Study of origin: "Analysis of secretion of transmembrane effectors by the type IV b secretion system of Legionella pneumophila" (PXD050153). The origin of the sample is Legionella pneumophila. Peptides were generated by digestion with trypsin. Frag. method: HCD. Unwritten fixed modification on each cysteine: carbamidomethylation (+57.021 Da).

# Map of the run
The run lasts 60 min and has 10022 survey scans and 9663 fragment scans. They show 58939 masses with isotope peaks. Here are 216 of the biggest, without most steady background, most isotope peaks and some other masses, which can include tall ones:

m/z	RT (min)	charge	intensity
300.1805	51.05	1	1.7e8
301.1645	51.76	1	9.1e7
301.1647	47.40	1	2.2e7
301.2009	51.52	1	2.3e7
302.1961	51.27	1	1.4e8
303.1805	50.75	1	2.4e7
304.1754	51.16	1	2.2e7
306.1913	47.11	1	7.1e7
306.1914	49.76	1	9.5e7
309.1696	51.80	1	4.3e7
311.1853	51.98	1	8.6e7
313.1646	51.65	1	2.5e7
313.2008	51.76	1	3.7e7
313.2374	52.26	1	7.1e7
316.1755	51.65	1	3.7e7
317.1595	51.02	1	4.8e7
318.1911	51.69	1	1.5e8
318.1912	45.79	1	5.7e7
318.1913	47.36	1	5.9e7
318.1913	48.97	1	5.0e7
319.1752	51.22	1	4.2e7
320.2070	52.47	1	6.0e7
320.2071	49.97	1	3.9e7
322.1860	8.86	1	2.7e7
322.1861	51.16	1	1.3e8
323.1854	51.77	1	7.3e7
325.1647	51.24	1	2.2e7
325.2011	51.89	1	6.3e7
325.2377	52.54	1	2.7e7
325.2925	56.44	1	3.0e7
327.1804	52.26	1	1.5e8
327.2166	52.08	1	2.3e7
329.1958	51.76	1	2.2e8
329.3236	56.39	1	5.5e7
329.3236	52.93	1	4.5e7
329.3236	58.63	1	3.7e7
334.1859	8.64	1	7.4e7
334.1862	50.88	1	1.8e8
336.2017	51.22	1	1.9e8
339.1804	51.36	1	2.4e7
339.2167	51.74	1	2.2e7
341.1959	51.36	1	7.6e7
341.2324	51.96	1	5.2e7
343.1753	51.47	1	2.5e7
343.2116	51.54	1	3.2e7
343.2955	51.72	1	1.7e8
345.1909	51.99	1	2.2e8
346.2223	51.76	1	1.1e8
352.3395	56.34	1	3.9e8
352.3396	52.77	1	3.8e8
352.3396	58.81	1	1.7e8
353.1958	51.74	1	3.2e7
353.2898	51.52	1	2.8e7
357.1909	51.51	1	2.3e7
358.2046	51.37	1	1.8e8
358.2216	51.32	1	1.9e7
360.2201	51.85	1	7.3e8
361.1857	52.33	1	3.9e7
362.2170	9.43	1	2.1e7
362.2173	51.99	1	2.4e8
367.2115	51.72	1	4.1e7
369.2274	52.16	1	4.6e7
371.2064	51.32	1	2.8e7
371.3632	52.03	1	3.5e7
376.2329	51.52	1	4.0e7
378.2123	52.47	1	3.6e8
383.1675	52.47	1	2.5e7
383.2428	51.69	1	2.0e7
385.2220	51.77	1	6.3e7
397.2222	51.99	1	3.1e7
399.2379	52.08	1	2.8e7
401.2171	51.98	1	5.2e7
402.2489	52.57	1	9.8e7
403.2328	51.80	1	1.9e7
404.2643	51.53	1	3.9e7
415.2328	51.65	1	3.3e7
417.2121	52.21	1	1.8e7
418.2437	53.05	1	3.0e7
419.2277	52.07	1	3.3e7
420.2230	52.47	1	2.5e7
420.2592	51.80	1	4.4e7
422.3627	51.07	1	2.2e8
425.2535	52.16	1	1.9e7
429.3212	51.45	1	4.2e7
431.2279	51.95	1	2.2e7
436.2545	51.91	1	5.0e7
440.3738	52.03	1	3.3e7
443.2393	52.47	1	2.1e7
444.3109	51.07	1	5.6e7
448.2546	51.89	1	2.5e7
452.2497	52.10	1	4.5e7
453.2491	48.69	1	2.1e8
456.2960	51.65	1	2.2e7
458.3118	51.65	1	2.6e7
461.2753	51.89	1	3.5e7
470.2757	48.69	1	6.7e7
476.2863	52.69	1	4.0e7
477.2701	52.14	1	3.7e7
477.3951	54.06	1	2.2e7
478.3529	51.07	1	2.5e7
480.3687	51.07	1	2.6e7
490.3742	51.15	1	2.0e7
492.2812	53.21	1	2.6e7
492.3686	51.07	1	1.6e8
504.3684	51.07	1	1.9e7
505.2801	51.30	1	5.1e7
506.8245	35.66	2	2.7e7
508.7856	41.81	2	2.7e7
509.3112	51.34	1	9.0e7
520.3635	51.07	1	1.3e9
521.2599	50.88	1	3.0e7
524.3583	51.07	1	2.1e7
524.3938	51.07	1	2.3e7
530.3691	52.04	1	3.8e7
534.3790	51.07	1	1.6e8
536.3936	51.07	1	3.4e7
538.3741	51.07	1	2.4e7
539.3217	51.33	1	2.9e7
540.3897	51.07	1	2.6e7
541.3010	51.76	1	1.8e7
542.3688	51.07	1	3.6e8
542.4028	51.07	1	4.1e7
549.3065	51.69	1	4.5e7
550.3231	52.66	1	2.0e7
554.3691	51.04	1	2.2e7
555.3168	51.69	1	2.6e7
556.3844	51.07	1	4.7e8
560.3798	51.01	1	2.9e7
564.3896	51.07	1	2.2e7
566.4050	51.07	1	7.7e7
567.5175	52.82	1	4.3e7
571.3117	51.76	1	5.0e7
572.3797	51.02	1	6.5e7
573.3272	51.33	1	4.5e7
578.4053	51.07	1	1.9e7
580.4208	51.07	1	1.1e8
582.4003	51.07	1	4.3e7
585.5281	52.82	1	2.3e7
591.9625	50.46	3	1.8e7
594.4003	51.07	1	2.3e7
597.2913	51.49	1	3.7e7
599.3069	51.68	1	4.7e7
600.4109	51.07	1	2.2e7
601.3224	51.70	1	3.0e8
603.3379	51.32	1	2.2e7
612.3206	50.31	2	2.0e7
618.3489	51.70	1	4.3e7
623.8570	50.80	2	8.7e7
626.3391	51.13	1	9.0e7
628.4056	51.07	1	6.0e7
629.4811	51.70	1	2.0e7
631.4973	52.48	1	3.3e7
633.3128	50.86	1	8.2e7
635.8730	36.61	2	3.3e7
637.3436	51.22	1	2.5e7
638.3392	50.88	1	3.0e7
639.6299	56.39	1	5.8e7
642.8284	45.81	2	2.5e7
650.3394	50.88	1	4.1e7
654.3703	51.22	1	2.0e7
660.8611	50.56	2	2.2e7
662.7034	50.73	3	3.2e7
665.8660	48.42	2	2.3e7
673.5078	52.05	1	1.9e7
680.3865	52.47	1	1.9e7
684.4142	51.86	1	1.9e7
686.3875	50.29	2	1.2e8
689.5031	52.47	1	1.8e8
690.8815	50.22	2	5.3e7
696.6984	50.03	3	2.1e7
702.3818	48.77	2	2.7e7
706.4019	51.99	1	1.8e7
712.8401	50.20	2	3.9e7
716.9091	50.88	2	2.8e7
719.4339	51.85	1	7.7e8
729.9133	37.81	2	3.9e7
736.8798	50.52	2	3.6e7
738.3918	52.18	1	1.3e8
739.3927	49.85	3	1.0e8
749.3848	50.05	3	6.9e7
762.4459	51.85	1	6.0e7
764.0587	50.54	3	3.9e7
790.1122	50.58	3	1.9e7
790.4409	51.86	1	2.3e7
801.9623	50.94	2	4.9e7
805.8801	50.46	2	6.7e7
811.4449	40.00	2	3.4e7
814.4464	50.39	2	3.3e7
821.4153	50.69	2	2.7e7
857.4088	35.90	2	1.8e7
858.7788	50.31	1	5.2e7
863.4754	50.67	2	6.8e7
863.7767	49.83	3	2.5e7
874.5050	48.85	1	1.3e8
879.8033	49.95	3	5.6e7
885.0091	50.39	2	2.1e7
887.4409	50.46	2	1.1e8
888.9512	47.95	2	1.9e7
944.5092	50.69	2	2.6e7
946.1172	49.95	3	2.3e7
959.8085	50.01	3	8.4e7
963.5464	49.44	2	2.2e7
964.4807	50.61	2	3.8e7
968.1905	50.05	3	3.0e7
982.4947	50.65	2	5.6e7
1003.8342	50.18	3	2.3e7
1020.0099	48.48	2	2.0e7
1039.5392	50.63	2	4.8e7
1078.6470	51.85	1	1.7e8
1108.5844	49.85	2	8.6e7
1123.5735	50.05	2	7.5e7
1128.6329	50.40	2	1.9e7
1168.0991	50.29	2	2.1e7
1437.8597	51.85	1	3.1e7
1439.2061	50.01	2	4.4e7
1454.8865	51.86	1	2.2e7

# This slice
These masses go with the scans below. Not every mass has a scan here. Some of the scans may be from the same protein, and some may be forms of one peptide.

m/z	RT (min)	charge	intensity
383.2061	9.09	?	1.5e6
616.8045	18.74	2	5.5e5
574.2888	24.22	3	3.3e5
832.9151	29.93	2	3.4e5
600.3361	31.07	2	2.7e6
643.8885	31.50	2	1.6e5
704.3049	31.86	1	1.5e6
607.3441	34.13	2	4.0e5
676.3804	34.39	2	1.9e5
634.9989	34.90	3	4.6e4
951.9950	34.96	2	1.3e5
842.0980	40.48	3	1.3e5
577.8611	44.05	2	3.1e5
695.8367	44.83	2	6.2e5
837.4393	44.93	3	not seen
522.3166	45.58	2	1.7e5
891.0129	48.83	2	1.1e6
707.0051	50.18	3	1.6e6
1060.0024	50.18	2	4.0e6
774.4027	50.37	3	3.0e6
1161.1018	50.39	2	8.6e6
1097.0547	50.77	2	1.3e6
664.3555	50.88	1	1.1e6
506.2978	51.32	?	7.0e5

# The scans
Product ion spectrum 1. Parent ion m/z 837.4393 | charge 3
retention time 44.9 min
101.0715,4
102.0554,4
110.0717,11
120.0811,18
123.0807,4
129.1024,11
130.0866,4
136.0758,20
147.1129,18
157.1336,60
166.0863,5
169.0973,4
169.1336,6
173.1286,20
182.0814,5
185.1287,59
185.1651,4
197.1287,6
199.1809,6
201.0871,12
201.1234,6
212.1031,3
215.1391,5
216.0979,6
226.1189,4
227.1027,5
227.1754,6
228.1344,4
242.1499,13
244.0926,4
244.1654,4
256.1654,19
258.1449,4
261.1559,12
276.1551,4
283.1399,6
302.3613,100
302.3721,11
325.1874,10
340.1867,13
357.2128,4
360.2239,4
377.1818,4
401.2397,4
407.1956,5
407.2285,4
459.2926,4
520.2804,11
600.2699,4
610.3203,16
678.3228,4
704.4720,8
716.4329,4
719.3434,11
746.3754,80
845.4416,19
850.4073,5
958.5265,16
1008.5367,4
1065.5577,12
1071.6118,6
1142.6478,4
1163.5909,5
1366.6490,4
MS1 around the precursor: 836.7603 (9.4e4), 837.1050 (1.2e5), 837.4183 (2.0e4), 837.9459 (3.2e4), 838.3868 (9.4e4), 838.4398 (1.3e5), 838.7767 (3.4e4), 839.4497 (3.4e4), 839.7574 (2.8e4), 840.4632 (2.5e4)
Fragment ions: immonium Q = 101.0715; immonium E = 102.0554; immonium H = 110.0717; y1-H2O = 129.1024; y1-NH3 = 130.0866; y1 = 147.1129; a2 = 157.1336; int. VP-CO = 169.1336; int. SL-CO = 173.1286; b2 = 185.1287; int. VP = 197.1287; int. LL-CO = 199.1809; int. AE = 201.0871; int. SL = 201.1234; int. PE = 227.1027; int. LL = 227.1754; b3 = 256.1654; y2-H2O = 258.1449; y2 = 276.1551; int. PEL = 340.1867; y3 = 407.1956; y4 = 520.2804; int. PELME = 600.2699; b13²⁺ = 719.3434; y6 = 746.3754; y7 = 845.4416; y8 = 958.5265; y9 = 1071.6118; y10 = 1142.6478; b12 = 1366.6490
Putative peptide: ALAESLCLEHQNALLVPELMEK at M+2
Est. probability: 99%

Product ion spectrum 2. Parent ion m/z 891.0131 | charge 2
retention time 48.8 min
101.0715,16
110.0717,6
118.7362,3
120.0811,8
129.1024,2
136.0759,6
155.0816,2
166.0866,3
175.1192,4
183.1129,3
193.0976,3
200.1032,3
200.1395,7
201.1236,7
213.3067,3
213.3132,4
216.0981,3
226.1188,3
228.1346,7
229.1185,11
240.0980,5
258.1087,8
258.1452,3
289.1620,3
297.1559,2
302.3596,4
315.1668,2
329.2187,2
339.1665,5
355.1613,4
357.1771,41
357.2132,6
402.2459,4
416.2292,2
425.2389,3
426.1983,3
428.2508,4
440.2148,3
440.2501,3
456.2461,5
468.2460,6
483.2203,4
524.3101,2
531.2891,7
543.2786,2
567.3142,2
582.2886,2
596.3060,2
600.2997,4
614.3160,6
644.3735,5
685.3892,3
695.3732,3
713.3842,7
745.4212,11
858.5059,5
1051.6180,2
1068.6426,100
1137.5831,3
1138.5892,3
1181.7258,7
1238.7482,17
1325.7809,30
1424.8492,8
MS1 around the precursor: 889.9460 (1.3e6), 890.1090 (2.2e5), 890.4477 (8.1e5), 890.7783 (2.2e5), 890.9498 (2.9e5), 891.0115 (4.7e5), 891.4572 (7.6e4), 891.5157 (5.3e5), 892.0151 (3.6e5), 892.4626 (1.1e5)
Fragment ions: immonium Q = 101.0715; y1 = 175.1192; int. QV-CO = 200.1395; a2 = 201.1236; int. QV = 228.1346; b2 = 229.1185; int. EQ-H2O = 240.0980; int. EQ = 258.1087; int. SGL = 258.1452; y2 = 289.1620; int. QVS-H2O = 297.1559; int. QVS = 315.1668; b3-H2O = 339.1665; b3 = 357.1771; int. VSGL = 357.2132; y3 = 402.2459; a4 = 428.2508; b4 = 456.2461; y4 = 531.2891; b5 = 543.2786; b6-H2O = 582.2886; b6 = 600.2997; y5 = 644.3735; a7 = 685.3892; b7-H2O = 695.3732; b7 = 713.3842; y6 = 745.4212; y7 = 858.5059; y9-NH3 = 1051.6180; y9 = 1068.6426; y10 = 1181.7258; y11 = 1238.7482; y12 = 1325.7809; y13 = 1424.8492
Putative peptide: VEQVSGLPLLTIEINR
Est. probability: 99%

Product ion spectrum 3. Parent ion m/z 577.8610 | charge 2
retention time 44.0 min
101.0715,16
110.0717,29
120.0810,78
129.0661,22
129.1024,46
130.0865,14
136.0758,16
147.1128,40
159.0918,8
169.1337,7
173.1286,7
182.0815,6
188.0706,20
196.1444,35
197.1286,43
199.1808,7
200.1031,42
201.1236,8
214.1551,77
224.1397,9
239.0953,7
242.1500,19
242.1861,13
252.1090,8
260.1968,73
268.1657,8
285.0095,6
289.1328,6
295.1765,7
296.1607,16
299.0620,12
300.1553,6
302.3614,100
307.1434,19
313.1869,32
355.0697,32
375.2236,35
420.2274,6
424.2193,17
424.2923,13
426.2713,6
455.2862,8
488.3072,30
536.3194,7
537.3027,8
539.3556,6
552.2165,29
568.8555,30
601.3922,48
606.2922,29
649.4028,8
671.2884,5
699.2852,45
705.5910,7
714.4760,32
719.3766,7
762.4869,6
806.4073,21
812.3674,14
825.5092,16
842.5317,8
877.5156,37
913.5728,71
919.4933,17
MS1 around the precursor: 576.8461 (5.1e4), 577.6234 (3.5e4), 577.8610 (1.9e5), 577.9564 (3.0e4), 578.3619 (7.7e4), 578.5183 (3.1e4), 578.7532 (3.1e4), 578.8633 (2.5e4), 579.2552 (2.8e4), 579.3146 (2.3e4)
Fragment ions: a1 = 101.0715; y1-H2O = 129.1024; y1-NH3 = 130.0865; y1 = 147.1128; int. AQ = 200.1031; a2 = 214.1551; b2-H2O = 224.1397; b2 = 242.1500; y2-H2O = 242.1861; y2 = 260.1968; b3-H2O = 295.1765; b3-NH3 = 296.1607; b3 = 313.1869; y3 = 375.2236; b4-NH3 = 424.2193; int. IAQL = 426.2713; int. LLID = 455.2862; y4 = 488.3072; b5-H2O = 536.3194; b5-NH3 = 537.3027; p-H2O²⁺ = 568.8555; y5 = 601.3922; b6-H2O = 649.4028; y6 = 714.4760; b7-H2O = 762.4869; y7-NH3 = 825.5092; y7 = 842.5317; b8-H2O = 877.5156; y8 = 913.5728
Putative peptide: QIAQLLIDLK
Est. probability: 99%

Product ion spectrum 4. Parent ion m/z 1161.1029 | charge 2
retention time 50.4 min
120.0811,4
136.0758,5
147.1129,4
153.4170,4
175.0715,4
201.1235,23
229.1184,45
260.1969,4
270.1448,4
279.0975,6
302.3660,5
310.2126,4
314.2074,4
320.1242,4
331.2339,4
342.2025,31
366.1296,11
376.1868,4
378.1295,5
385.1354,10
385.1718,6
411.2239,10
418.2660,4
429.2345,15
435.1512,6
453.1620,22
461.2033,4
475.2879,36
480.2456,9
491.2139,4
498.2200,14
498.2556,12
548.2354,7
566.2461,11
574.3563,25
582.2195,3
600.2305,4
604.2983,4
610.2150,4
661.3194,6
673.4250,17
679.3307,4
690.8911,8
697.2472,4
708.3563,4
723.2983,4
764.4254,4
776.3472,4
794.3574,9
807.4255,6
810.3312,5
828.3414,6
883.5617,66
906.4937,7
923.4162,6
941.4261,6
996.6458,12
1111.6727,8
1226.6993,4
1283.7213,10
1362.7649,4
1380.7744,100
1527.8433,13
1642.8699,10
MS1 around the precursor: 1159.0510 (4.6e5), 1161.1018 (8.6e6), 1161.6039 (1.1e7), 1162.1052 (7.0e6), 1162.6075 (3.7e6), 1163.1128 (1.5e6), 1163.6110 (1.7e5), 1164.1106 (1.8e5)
Fragment ions: immonium F = 120.0811; immonium Y = 136.0758; y1 = 147.1129; int. SS = 175.0715; a2 = 201.1235; b2 = 229.1184; y2 = 260.1969; int. YD = 279.0975; int. PIV = 310.2126; a3 = 314.2074; y3 = 331.2339; b3 = 342.2025; int. SYD = 366.1296; int. PGDD = 385.1354; b4-H2O = 411.2239; y4 = 418.2660; b4 = 429.2345; int. SSYD = 453.1620; y5 = 475.2879; int. PGDDI = 498.2200; b5-H2O = 498.2556; y6 = 574.3563; b6-H2O = 661.3194; y7 = 673.4250; b6 = 679.3307; y14²⁺ = 690.8911; y15²⁺ = 764.4254; b7-H2O = 776.3472; b7 = 794.3574; y9 = 883.5617; b8-H2O = 923.4162; b8 = 941.4261; y10 = 996.6458; y11 = 1111.6727; y12 = 1226.6993; y13 = 1283.7213; y14-H2O = 1362.7649; y14 = 1380.7744; y15 = 1527.8433; y16 = 1642.8699
Putative peptide: DLLSSYDFPGDDIPIVVGSALK
Est. probability: 99%

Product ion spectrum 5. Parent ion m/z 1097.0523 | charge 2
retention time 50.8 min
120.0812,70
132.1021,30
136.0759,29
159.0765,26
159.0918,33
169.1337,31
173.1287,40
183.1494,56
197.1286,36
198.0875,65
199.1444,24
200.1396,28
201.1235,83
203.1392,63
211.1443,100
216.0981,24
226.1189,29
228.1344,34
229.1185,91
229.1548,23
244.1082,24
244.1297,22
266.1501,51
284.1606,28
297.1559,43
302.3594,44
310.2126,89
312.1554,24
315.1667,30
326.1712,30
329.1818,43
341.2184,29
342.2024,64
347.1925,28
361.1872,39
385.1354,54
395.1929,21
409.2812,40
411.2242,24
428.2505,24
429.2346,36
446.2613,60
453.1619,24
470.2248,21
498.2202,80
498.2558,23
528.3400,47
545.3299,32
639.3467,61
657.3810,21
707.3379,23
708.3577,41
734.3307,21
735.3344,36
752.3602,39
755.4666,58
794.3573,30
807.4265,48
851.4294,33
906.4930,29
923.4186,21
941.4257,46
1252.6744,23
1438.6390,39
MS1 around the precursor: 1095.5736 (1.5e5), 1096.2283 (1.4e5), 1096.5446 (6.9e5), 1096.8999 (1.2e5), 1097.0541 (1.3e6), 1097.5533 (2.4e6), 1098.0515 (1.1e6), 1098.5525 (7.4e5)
Against scan 4, this peptide measures about 128.10 Da lighter. The peaks in common include that scan's b2, b3, b4, b7 and b8. Moved by the same mass: scan 4's y3 to 203.1392 (y2 here), y5 to 347.1925 (y4 here), y6 to 446.2613 (y5 here), y7 to 545.3299 (y6 here), y9 to 755.4666 (y8 here).
Fragment ions: immonium F = 120.0812; y1 = 132.1021; immonium Y = 136.0759; int. GSA-H2O = 198.0875; a2 = 201.1235; y2 = 203.1392; int. GSA = 216.0981; int. VGS-H2O = 226.1189; b2 = 229.1185; int. VGS = 244.1297; int. PIV = 310.2126; int. VGSA = 315.1667; int. DIP = 326.1712; y4-H2O = 329.1818; b3 = 342.2024; y4 = 347.1925; int. PGDD = 385.1354; int. PIVV = 409.2812; b4-H2O = 411.2242; y5-H2O = 428.2505; b4 = 429.2346; y5 = 446.2613; int. SSYD = 453.1619; int. PGDDI = 498.2202; b5-H2O = 498.2558; y6 = 545.3299; y8 = 755.4666; b7 = 794.3573; b8-H2O = 923.4186; b8 = 941.4257; y13 = 1252.6744; b13 = 1438.6390
Putative peptide: DLLSSYDFPGDDIPIVVGSAL
Est. probability: 99%

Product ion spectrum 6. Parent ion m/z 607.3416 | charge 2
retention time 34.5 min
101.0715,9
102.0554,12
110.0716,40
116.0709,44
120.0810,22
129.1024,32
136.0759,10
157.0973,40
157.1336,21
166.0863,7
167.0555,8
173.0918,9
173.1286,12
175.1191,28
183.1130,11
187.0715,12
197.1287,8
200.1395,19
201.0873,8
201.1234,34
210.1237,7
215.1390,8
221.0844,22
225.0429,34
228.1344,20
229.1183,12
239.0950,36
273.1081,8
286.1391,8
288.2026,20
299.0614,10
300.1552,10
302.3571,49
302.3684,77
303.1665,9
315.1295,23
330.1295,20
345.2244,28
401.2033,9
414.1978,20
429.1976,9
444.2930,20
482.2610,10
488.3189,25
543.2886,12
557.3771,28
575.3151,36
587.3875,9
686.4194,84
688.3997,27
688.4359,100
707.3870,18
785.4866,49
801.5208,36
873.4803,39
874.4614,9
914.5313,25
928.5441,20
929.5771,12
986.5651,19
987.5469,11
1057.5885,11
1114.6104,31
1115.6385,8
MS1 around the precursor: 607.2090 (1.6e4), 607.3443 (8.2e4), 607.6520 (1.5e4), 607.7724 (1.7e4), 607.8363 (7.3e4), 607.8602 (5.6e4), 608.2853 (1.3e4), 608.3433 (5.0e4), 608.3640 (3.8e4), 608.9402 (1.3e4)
Fragment ions: immonium E = 102.0554; a2 = 129.1024; b2 = 157.0973; y1 = 175.1191; y2 = 288.2026; b3 = 300.1552; int. GE[+14.0157]E = 330.1295; y3 = 345.2244; a4 = 401.2033; b4 = 429.1976; y4 = 444.2930; y5 = 557.3771; y6 = 686.4194; y7 = 785.4866; y8 = 914.5313; y9 = 1057.5885; y10 = 1114.6104
Putative peptide: VGE[+14.0157]EVEIVGIR
Est. probability: 50%
Competing matches: VGEE[+14.0157]VEIVGIR, probability 40%
These differ only in where the modification sits.

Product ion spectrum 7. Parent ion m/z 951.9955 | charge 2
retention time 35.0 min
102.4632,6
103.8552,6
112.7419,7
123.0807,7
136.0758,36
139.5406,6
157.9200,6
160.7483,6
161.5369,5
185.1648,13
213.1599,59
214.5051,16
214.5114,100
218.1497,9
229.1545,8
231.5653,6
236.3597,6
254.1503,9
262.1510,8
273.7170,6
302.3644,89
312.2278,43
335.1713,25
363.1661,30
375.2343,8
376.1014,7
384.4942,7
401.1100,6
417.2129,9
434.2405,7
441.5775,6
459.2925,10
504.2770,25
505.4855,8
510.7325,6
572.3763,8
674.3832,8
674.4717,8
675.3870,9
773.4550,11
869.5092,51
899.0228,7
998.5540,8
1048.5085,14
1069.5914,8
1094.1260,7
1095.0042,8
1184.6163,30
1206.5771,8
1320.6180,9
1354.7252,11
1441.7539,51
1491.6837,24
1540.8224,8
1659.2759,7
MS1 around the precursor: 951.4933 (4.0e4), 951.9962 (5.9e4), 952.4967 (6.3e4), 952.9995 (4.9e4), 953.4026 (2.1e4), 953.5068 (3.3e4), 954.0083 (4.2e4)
Fragment ions: immonium Y = 136.0758; y2 = 218.1497; a4 = 335.1713; b4 = 363.1661; y4 = 459.2925; y5 = 572.3763; y8 = 869.5092; y9 = 998.5540; y10 = 1069.5914; y11 = 1184.6163; y13 = 1354.7252; y14 = 1441.7539; y15 = 1540.8224
Putative peptide: AGAYVSGLDAEPEAIQIAK
Est. probability: 99%
Probably co-isolated: VLVVGGGNSACDVAVEISR [z=2] - b2 = 213.1599; y2 = 262.1510; b3 = 312.2278; y3 = 375.2343; y4 = 504.2770; y6 = 674.3832; y7 = 773.4550; y9 = 1048.5085; y11 = 1206.5771; y12 = 1320.6180; y15 = 1491.6837

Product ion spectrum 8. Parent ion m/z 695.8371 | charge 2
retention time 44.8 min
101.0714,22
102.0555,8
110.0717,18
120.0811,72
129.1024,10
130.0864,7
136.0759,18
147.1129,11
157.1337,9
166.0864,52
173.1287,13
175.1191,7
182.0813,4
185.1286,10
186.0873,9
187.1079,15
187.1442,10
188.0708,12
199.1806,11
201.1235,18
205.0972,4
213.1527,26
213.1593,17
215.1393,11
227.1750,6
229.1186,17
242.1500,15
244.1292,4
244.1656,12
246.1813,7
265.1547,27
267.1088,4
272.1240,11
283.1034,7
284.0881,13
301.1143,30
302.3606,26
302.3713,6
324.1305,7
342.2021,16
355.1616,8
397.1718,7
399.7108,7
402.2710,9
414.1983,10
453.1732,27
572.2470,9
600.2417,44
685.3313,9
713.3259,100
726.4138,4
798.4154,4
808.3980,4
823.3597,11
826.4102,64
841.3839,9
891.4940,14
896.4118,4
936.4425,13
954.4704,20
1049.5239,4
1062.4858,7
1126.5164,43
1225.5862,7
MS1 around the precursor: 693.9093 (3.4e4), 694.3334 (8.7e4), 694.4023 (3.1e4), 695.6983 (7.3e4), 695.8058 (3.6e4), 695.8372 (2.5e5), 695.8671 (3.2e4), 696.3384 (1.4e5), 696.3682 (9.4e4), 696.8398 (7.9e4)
Fragment ions: immonium Q = 101.0714; immonium E = 102.0555; immonium H = 110.0717; immonium F = 120.0811; y1 = 166.0864; int. QG = 186.0873; int. LL-CO = 199.1806; int. LL = 227.1750; int. LQ = 242.1500; y2 = 265.1547; int. HE = 267.1088; int. GDV = 272.1240; int. QGD = 301.1143; b3 = 324.1305; int. LQGD = 414.1983; b4 = 453.1732; a5 = 572.2470; b5 = 600.2417; a6 = 685.3313; b6 = 713.3259; a7 = 798.4154; b7-H2O = 808.3980; b7 = 826.4102; b8 = 954.4704; y9-H2O = 1049.5239; b10 = 1126.5164; b11 = 1225.5862
Putative peptide: ADHEFLLQGDVF
Est. probability: 99%

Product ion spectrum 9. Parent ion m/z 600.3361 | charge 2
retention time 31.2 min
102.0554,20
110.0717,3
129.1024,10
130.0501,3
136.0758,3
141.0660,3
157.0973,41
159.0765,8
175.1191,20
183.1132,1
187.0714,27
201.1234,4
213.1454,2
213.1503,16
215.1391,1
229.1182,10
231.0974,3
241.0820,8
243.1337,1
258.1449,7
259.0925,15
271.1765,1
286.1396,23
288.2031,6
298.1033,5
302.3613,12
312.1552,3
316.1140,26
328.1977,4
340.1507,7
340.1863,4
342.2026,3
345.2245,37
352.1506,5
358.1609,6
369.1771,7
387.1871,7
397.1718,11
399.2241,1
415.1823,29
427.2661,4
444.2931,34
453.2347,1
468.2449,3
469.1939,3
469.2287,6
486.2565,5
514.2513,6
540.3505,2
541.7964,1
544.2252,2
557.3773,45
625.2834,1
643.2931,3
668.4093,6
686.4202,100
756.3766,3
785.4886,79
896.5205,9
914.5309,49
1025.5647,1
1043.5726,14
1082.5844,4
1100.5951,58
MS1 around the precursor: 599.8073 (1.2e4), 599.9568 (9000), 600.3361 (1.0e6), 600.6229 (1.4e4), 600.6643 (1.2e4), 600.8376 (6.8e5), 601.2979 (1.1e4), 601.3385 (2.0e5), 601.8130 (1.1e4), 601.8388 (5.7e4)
Fragment ions: immonium E = 102.0554; a2 = 129.1024; b2 = 157.0973; int. GE-CO = 159.0765; y1 = 175.1191; int. GE = 187.0714; int. EV-CO = 201.1234; int. EI-CO = 215.1391; int. EV = 229.1182; int. EE-CO = 231.0974; int. EE-H2O = 241.0820; int. EI = 243.1337; a3 = 258.1449; int. EE = 259.0925; y2-NH3 = 271.1765; b3 = 286.1396; y2 = 288.2031; int. GEE-H2O = 298.1033; int. GEE = 316.1140; y3-NH3 = 328.1977; int. EEV-H2O = 340.1507; int. VEI = 342.2026; y3 = 345.2245; int. EEV = 358.1609; a4 = 387.1871; b4-H2O = 397.1718; int. EIVG = 399.2241; b4 = 415.1823; y4-NH3 = 427.2661; y4 = 444.2931; a5 = 486.2565; b5 = 514.2513; y5-NH3 = 540.3505; y10-H2O²⁺ = 541.7964; y5 = 557.3773; b6-H2O = 625.2834; b6 = 643.2931; y6-H2O = 668.4093; y6 = 686.4202; b7 = 756.3766; y7 = 785.4886; y8-H2O = 896.5205; y8 = 914.5309; y9 = 1043.5726; y10-H2O = 1082.5844; y10 = 1100.5951
Putative peptide: VGEEVEIVGIR
Est. probability: 99%

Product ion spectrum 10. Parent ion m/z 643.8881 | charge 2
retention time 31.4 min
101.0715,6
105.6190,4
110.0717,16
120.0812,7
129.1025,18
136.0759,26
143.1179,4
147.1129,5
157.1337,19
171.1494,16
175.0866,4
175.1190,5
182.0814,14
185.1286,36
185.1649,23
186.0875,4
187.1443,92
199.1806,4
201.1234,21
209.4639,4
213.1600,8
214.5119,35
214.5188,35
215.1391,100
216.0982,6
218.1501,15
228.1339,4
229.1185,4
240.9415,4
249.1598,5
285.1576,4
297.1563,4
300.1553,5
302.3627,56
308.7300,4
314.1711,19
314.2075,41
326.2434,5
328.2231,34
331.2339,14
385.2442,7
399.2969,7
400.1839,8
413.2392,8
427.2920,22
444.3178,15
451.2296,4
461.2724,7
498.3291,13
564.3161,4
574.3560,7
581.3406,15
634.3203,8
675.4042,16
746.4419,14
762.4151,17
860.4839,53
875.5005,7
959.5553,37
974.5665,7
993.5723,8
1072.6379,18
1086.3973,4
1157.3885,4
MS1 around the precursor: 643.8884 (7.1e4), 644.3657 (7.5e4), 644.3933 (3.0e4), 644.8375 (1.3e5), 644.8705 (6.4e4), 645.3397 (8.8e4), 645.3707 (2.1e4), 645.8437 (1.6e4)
Fragment ions: y1-H2O = 129.1025; y1 = 147.1129; a2 = 187.1443; b2 = 215.1391; int. VNA = 285.1576; int. LLV = 326.2434; b3 = 328.2231; a4 = 399.2969; b4 = 427.2920; y4 = 461.2724; y5 = 574.3560; y6 = 675.4042; y7 = 746.4419; y8 = 860.4839; y9 = 959.5553; y10 = 1072.6379
Putative peptide: TLLVNATINTVK
Est. probability: 99%

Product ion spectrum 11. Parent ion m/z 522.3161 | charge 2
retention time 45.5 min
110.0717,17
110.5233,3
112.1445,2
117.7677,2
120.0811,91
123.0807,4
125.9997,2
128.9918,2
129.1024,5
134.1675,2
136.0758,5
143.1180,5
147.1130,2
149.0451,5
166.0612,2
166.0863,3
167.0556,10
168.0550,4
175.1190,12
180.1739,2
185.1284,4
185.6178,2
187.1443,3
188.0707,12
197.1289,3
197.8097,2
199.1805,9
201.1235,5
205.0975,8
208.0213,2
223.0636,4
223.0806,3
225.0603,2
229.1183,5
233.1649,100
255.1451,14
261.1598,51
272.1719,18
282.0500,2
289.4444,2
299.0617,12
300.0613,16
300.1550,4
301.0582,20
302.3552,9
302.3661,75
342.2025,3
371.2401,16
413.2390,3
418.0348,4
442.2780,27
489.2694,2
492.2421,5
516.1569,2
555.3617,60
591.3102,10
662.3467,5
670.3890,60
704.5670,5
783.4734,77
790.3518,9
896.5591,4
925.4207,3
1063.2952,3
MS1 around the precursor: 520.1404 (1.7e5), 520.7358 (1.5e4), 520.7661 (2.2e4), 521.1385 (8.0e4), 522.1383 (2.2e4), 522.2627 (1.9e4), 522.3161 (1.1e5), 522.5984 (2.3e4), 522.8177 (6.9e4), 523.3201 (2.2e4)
Fragment ions: immonium F = 120.0811; y1 = 175.1190; int. LA = 185.1284; int. VP = 197.1289; int. LD-CO = 201.1235; int. LD = 229.1183; a2 = 233.1649; y2-NH3 = 255.1451; b2 = 261.1598; y2 = 272.1719; int. DLA = 300.1550; int. LLD = 342.2025; y3 = 371.2401; int. LDLA = 413.2390; y4 = 442.2780; b4 = 489.2694; y5 = 555.3617; y6 = 670.3890; y7 = 783.4734; y8 = 896.5591
Putative peptide: FLLDLAVPR
Est. probability: 99%

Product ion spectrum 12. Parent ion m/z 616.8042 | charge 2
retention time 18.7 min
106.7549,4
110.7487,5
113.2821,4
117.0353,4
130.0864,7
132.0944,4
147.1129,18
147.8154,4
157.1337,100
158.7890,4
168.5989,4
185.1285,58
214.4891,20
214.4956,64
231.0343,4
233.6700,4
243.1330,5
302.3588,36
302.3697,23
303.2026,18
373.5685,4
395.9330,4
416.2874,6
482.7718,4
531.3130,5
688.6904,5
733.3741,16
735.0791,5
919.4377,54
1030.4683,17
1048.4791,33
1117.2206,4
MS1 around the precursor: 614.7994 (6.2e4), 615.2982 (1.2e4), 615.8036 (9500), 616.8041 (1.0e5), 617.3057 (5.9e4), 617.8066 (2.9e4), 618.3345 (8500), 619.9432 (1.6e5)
Fragment ions: y1-NH3 = 130.0864; y1 = 147.1129; a2 = 157.1337; b2 = 185.1285; int. LE = 243.1330; y3 = 303.2026; y4 = 416.2874; y5 = 531.3130; y7 = 733.3741; y9 = 919.4377; y10-H2O = 1030.4683; y10 = 1048.4791
Putative peptide: ALEGEDSDIGVK
Est. probability: 99%

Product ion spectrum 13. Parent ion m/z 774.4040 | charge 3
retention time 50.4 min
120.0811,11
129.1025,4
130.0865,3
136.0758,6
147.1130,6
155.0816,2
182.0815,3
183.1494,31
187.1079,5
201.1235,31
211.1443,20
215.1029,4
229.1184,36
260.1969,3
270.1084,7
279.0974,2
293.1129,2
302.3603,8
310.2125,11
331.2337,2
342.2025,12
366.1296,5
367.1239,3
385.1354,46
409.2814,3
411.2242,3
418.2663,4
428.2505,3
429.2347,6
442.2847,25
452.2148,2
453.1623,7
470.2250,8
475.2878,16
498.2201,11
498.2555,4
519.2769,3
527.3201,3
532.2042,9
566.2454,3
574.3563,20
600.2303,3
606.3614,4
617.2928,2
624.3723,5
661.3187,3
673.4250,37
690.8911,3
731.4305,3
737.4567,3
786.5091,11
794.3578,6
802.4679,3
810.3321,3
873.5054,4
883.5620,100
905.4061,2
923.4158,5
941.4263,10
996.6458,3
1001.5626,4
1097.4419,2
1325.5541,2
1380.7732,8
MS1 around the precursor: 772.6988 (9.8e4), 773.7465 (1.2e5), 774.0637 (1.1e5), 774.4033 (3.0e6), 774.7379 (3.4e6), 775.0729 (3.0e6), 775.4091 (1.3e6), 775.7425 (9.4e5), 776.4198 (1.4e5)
Same neutral mass as scan 4, at another charge and at about the same time. Recurring here: that scan's y4, y5, y6, y7, y9, y10, y14 and y14²⁺.
Fragment ions: immonium F = 120.0811; y1-H2O = 129.1025; y1-NH3 = 130.0865; immonium Y = 136.0758; y1 = 147.1130; int. PG = 155.0816; int. IP-CO = 183.1494; a2 = 201.1235; int. IP = 211.1443; b2 = 229.1184; y2 = 260.1969; int. PGD = 270.1084; int. YD = 279.0974; int. PIV = 310.2125; y3 = 331.2337; b3 = 342.2025; int. SYD = 366.1296; int. PGDD = 385.1354; int. PIVV = 409.2814; b4-H2O = 411.2242; y4 = 418.2663; b4 = 429.2347; y9²⁺ = 442.2847; int. SSYD = 453.1623; y5 = 475.2878; int. PGDDI = 498.2201; b5-H2O = 498.2555; y6 = 574.3563; b6-H2O = 661.3187; y7 = 673.4250; y14²⁺ = 690.8911; y8 = 786.5091; b7 = 794.3578; y9 = 883.5620; b8-H2O = 923.4158; b8 = 941.4263; y10 = 996.6458; b12 = 1325.5541; y14 = 1380.7732
Putative peptide: DLLSSYDFPGDDIPIVVGSALK
Est. probability: 99%

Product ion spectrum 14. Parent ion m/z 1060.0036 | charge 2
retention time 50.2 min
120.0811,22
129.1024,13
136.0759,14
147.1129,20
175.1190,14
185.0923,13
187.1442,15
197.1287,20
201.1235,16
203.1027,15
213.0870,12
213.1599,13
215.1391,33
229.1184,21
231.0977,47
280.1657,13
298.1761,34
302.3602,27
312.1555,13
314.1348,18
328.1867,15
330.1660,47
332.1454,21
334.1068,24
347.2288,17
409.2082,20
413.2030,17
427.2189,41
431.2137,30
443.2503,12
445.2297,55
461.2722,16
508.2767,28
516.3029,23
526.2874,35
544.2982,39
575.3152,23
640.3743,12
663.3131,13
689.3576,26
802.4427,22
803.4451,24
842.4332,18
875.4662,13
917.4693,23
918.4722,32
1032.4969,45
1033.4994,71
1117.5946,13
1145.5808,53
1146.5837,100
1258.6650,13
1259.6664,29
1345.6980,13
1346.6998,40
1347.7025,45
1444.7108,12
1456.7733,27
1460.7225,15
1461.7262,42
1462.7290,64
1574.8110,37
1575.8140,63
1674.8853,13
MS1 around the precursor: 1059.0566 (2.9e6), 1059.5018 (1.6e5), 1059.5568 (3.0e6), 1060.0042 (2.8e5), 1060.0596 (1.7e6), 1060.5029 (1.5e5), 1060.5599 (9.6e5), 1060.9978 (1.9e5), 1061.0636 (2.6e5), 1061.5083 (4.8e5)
Fragment ions: y1 = 175.1190; b3 = 334.1068; y5 = 663.3131; y7 = 875.4662; y9 = 1117.5946; y12 = 1456.7733
Putative peptide: ADM[+15.9949]VDDPELLELVEMEVR
Est. probability: 90%

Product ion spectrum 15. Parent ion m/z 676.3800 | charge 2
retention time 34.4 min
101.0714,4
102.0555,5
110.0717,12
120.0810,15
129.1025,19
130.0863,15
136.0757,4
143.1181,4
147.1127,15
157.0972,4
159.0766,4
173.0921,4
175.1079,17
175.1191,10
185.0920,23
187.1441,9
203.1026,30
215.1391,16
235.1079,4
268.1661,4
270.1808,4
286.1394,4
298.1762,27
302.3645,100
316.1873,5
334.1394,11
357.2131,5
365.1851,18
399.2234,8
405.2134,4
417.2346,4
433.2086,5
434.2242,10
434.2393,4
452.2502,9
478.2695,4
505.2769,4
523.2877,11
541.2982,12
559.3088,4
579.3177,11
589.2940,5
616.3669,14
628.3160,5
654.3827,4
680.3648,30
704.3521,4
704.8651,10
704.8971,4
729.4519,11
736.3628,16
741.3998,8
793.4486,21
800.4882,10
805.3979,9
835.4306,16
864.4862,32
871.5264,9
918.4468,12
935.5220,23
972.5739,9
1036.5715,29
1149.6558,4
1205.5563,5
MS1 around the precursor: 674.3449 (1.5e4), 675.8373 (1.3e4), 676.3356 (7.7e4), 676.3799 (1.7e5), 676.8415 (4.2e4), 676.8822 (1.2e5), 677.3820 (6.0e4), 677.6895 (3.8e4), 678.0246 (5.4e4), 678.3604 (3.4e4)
Fragment ions: y1-H2O = 129.1025; y1-NH3 = 130.0863; y1 = 147.1127; int. TA = 173.0921; a2 = 175.1079; b2-H2O = 185.0920; int. TL-CO = 187.1441; b2 = 203.1026; int. TL = 215.1391; b3-H2O = 298.1762; b3 = 316.1873; int. LTAA = 357.2131; y3 = 365.1851; b4-H2O = 399.2234; b4 = 417.2346; int. TIM[+15.9949]A = 433.2086; y4 = 478.2695; b6-H2O = 541.2982; b6 = 559.3088; y5 = 579.3177; y6-CH4SO = 616.3669; b7-H2O = 654.3827; y6 = 680.3648; y7-CH4SO = 729.4519; y7 = 793.4486; y8-CH4SO = 800.4882; y8 = 864.4862; y9-CH4SO = 871.5264; y9 = 935.5220; y10-CH4SO = 972.5739; y10 = 1036.5715; y11 = 1149.6558
Putative peptide: TTLTAAITTIM[+15.9949]AK
Est. probability: 99%
Probably co-isolated: RDWFVVDASEK [z=2] - y4 = 434.2242; b5 = 704.3521; b7 = 918.4468; b10 = 1205.5563

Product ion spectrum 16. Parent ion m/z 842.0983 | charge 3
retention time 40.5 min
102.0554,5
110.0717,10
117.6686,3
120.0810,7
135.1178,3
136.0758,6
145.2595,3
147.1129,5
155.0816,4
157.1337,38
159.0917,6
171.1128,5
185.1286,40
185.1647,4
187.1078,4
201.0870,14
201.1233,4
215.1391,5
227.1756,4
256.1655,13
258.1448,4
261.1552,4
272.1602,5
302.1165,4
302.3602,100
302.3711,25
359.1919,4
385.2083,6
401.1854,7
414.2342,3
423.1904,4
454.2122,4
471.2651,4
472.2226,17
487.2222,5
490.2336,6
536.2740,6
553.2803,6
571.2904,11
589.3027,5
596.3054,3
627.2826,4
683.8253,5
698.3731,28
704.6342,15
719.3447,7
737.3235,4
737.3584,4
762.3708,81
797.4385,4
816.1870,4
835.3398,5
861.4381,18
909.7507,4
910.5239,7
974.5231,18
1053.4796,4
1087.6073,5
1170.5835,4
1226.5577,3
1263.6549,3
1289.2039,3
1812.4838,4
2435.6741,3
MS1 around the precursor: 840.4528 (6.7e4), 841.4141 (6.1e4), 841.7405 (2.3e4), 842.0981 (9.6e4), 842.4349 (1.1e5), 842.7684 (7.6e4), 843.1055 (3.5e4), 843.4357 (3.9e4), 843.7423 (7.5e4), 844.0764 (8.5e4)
Fragment ions: immonium E = 102.0554; immonium H = 110.0717; y1 = 147.1129; a2 = 157.1337; b2 = 185.1286; int. AE = 201.0870; int. SL = 201.1233; int. LL = 227.1756; b3 = 256.1655; y2-H2O = 258.1448; y3-CH4SO = 359.1919; b4 = 385.2083; y3 = 423.1904; int. PELM[+15.9949] = 487.2222; y4 = 536.2740; b12²⁺ = 683.8253; y6-CH4SO = 698.3731; b13²⁺ = 719.3447; y6 = 762.3708; y7-CH4SO = 797.4385; y7 = 861.4381; y8-CH4SO = 910.5239; y8 = 974.5231; y9 = 1087.6073; y20²⁺ = 1170.5835
Putative peptide: ALAESLCLEHQNALLVPELM[+15.9949]EK
Est. probability: 99%

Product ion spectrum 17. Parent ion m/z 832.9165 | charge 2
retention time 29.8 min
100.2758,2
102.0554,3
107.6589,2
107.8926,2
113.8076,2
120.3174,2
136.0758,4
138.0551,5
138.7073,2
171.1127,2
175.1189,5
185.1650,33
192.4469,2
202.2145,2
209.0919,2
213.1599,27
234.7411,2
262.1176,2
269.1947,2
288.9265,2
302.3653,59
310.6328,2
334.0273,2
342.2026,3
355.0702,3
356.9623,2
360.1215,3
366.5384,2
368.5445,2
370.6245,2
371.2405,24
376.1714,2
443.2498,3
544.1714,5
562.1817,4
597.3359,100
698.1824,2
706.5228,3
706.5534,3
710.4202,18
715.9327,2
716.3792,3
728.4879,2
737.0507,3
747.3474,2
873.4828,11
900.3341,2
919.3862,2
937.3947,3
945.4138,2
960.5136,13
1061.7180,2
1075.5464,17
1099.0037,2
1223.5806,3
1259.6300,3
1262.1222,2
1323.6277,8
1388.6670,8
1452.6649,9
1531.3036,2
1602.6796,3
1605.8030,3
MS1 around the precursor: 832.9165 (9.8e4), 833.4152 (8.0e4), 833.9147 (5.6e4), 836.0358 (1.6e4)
Fragment ions: immonium E = 102.0554; immonium Y = 136.0758; y1 = 175.1189; a2 = 185.1650; b2 = 213.1599; b3 = 342.2026; y3 = 371.2405; b4 = 443.2498; y5 = 597.3359; y6 = 710.4202; y7 = 873.4828; b8-H2O = 937.3947; y8 = 960.5136; y9 = 1075.5464; y11-CH4SO = 1259.6300; y11 = 1323.6277; y12-CH4SO = 1388.6670; y12 = 1452.6649
Putative peptide: LVETM[+15.9949]DSYIPEPVR
Est. probability: 99%

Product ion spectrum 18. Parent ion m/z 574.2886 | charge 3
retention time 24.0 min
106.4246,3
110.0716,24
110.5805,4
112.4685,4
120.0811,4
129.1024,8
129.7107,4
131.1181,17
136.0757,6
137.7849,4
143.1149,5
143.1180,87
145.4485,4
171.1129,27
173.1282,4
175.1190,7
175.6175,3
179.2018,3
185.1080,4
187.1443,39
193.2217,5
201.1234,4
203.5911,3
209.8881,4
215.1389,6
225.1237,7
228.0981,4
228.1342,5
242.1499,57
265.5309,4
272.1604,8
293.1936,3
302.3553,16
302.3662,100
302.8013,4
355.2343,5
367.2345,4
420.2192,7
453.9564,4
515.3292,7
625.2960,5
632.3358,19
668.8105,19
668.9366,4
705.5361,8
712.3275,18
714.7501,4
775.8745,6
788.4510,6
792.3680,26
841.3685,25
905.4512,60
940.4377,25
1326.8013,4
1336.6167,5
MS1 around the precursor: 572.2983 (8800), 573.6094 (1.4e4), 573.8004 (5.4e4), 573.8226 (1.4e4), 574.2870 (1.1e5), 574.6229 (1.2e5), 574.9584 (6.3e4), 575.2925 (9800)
Fragment ions: immonium H = 110.0716; immonium Y = 136.0757; a2 = 143.1180; b2 = 171.1129; y1 = 175.1190; b3 = 272.1604; b4-H2O = 367.2345; y4 = 420.2192; y11²⁺ = 625.2960; y12²⁺ = 668.8105; y6 = 712.3275; y14²⁺ = 775.8745; y7 = 841.3685; y8 = 940.4377; y12 = 1336.6167
Putative peptide: GITISTAHVEYESASR
Est. probability: 99%

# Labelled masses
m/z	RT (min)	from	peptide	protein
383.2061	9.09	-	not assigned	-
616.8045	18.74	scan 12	ALEGEDSDIGVK	tuf1
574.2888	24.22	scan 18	GITISTAHVEYESASR	tuf1
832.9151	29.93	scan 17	LVETM[+15.9949]DSYIPEPVR	tuf1
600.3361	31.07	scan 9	VGEEVEIVGIR	tuf1
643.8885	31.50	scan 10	TLLVNATINTVK	Cobalt/zinc/cadmium efflux RND transporter, permease protein HelA (Q5ZWS7)
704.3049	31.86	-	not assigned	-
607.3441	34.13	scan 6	VGE[+14.0157]EVEIVGIR (site uncertain)	tuf1
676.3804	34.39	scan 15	TTLTAAITTIM[+15.9949]AK	tuf1
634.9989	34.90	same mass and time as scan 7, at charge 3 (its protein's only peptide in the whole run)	AGAYVSGLDAEPEAIQIAK	ubiG (rests on one peptide)
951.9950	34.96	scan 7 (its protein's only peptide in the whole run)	AGAYVSGLDAEPEAIQIAK	ubiG (rests on one peptide)
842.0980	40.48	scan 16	ALAESLCLEHQNALLVPELM[+15.9949]EK	ravI
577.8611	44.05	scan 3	QIAQLLIDLK	ravI
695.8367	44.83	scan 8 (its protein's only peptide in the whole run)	ADHEFLLQGDVF	Glutamine synthetase (A0A128UQH5) (rests on one peptide)
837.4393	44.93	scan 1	ALAESLCLEHQNALLVPELMEK at M+2	ravI
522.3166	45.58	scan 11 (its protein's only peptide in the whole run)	FLLDLAVPR	hemA (rests on one peptide)
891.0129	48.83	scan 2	VEQVSGLPLLTIEINR	Cobalt/zinc/cadmium efflux RND transporter, permease protein HelA (Q5ZWS7)
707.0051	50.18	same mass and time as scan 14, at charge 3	ADM[+15.9949]VDDPELLELVEMEVR	tuf1
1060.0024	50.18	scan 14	ADM[+15.9949]VDDPELLELVEMEVR	tuf1
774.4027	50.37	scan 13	DLLSSYDFPGDDIPIVVGSALK	tuf1
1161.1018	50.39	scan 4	DLLSSYDFPGDDIPIVVGSALK	tuf1
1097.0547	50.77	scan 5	DLLSSYDFPGDDIPIVVGSAL	tuf1
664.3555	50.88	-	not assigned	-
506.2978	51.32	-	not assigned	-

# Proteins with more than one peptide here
- Scans 1, 3 and 16: 2 peptides of Dot/Icm T4SS effector RavI (ravI, A0AAN5T140). These scans cover residues 110-119 and 195-216 of its 336 residues.
- Scans 2 and 10: 2 peptides of Cobalt/zinc/cadmium efflux RND transporter, permease protein HelA (lpg1008, Q5ZWS7). These scans cover residues 332-343 and 717-732 of its 1050 residues.
- Scans 4, 5, 6, 9, 12, 13, 14, 15, 17 and 18: 8 peptides of Elongation factor Tu (tuf1, Q5ZYP5). These scans cover residues 26-38, 60-75, 138-189, 194-207 and 241-251 of its 396 residues.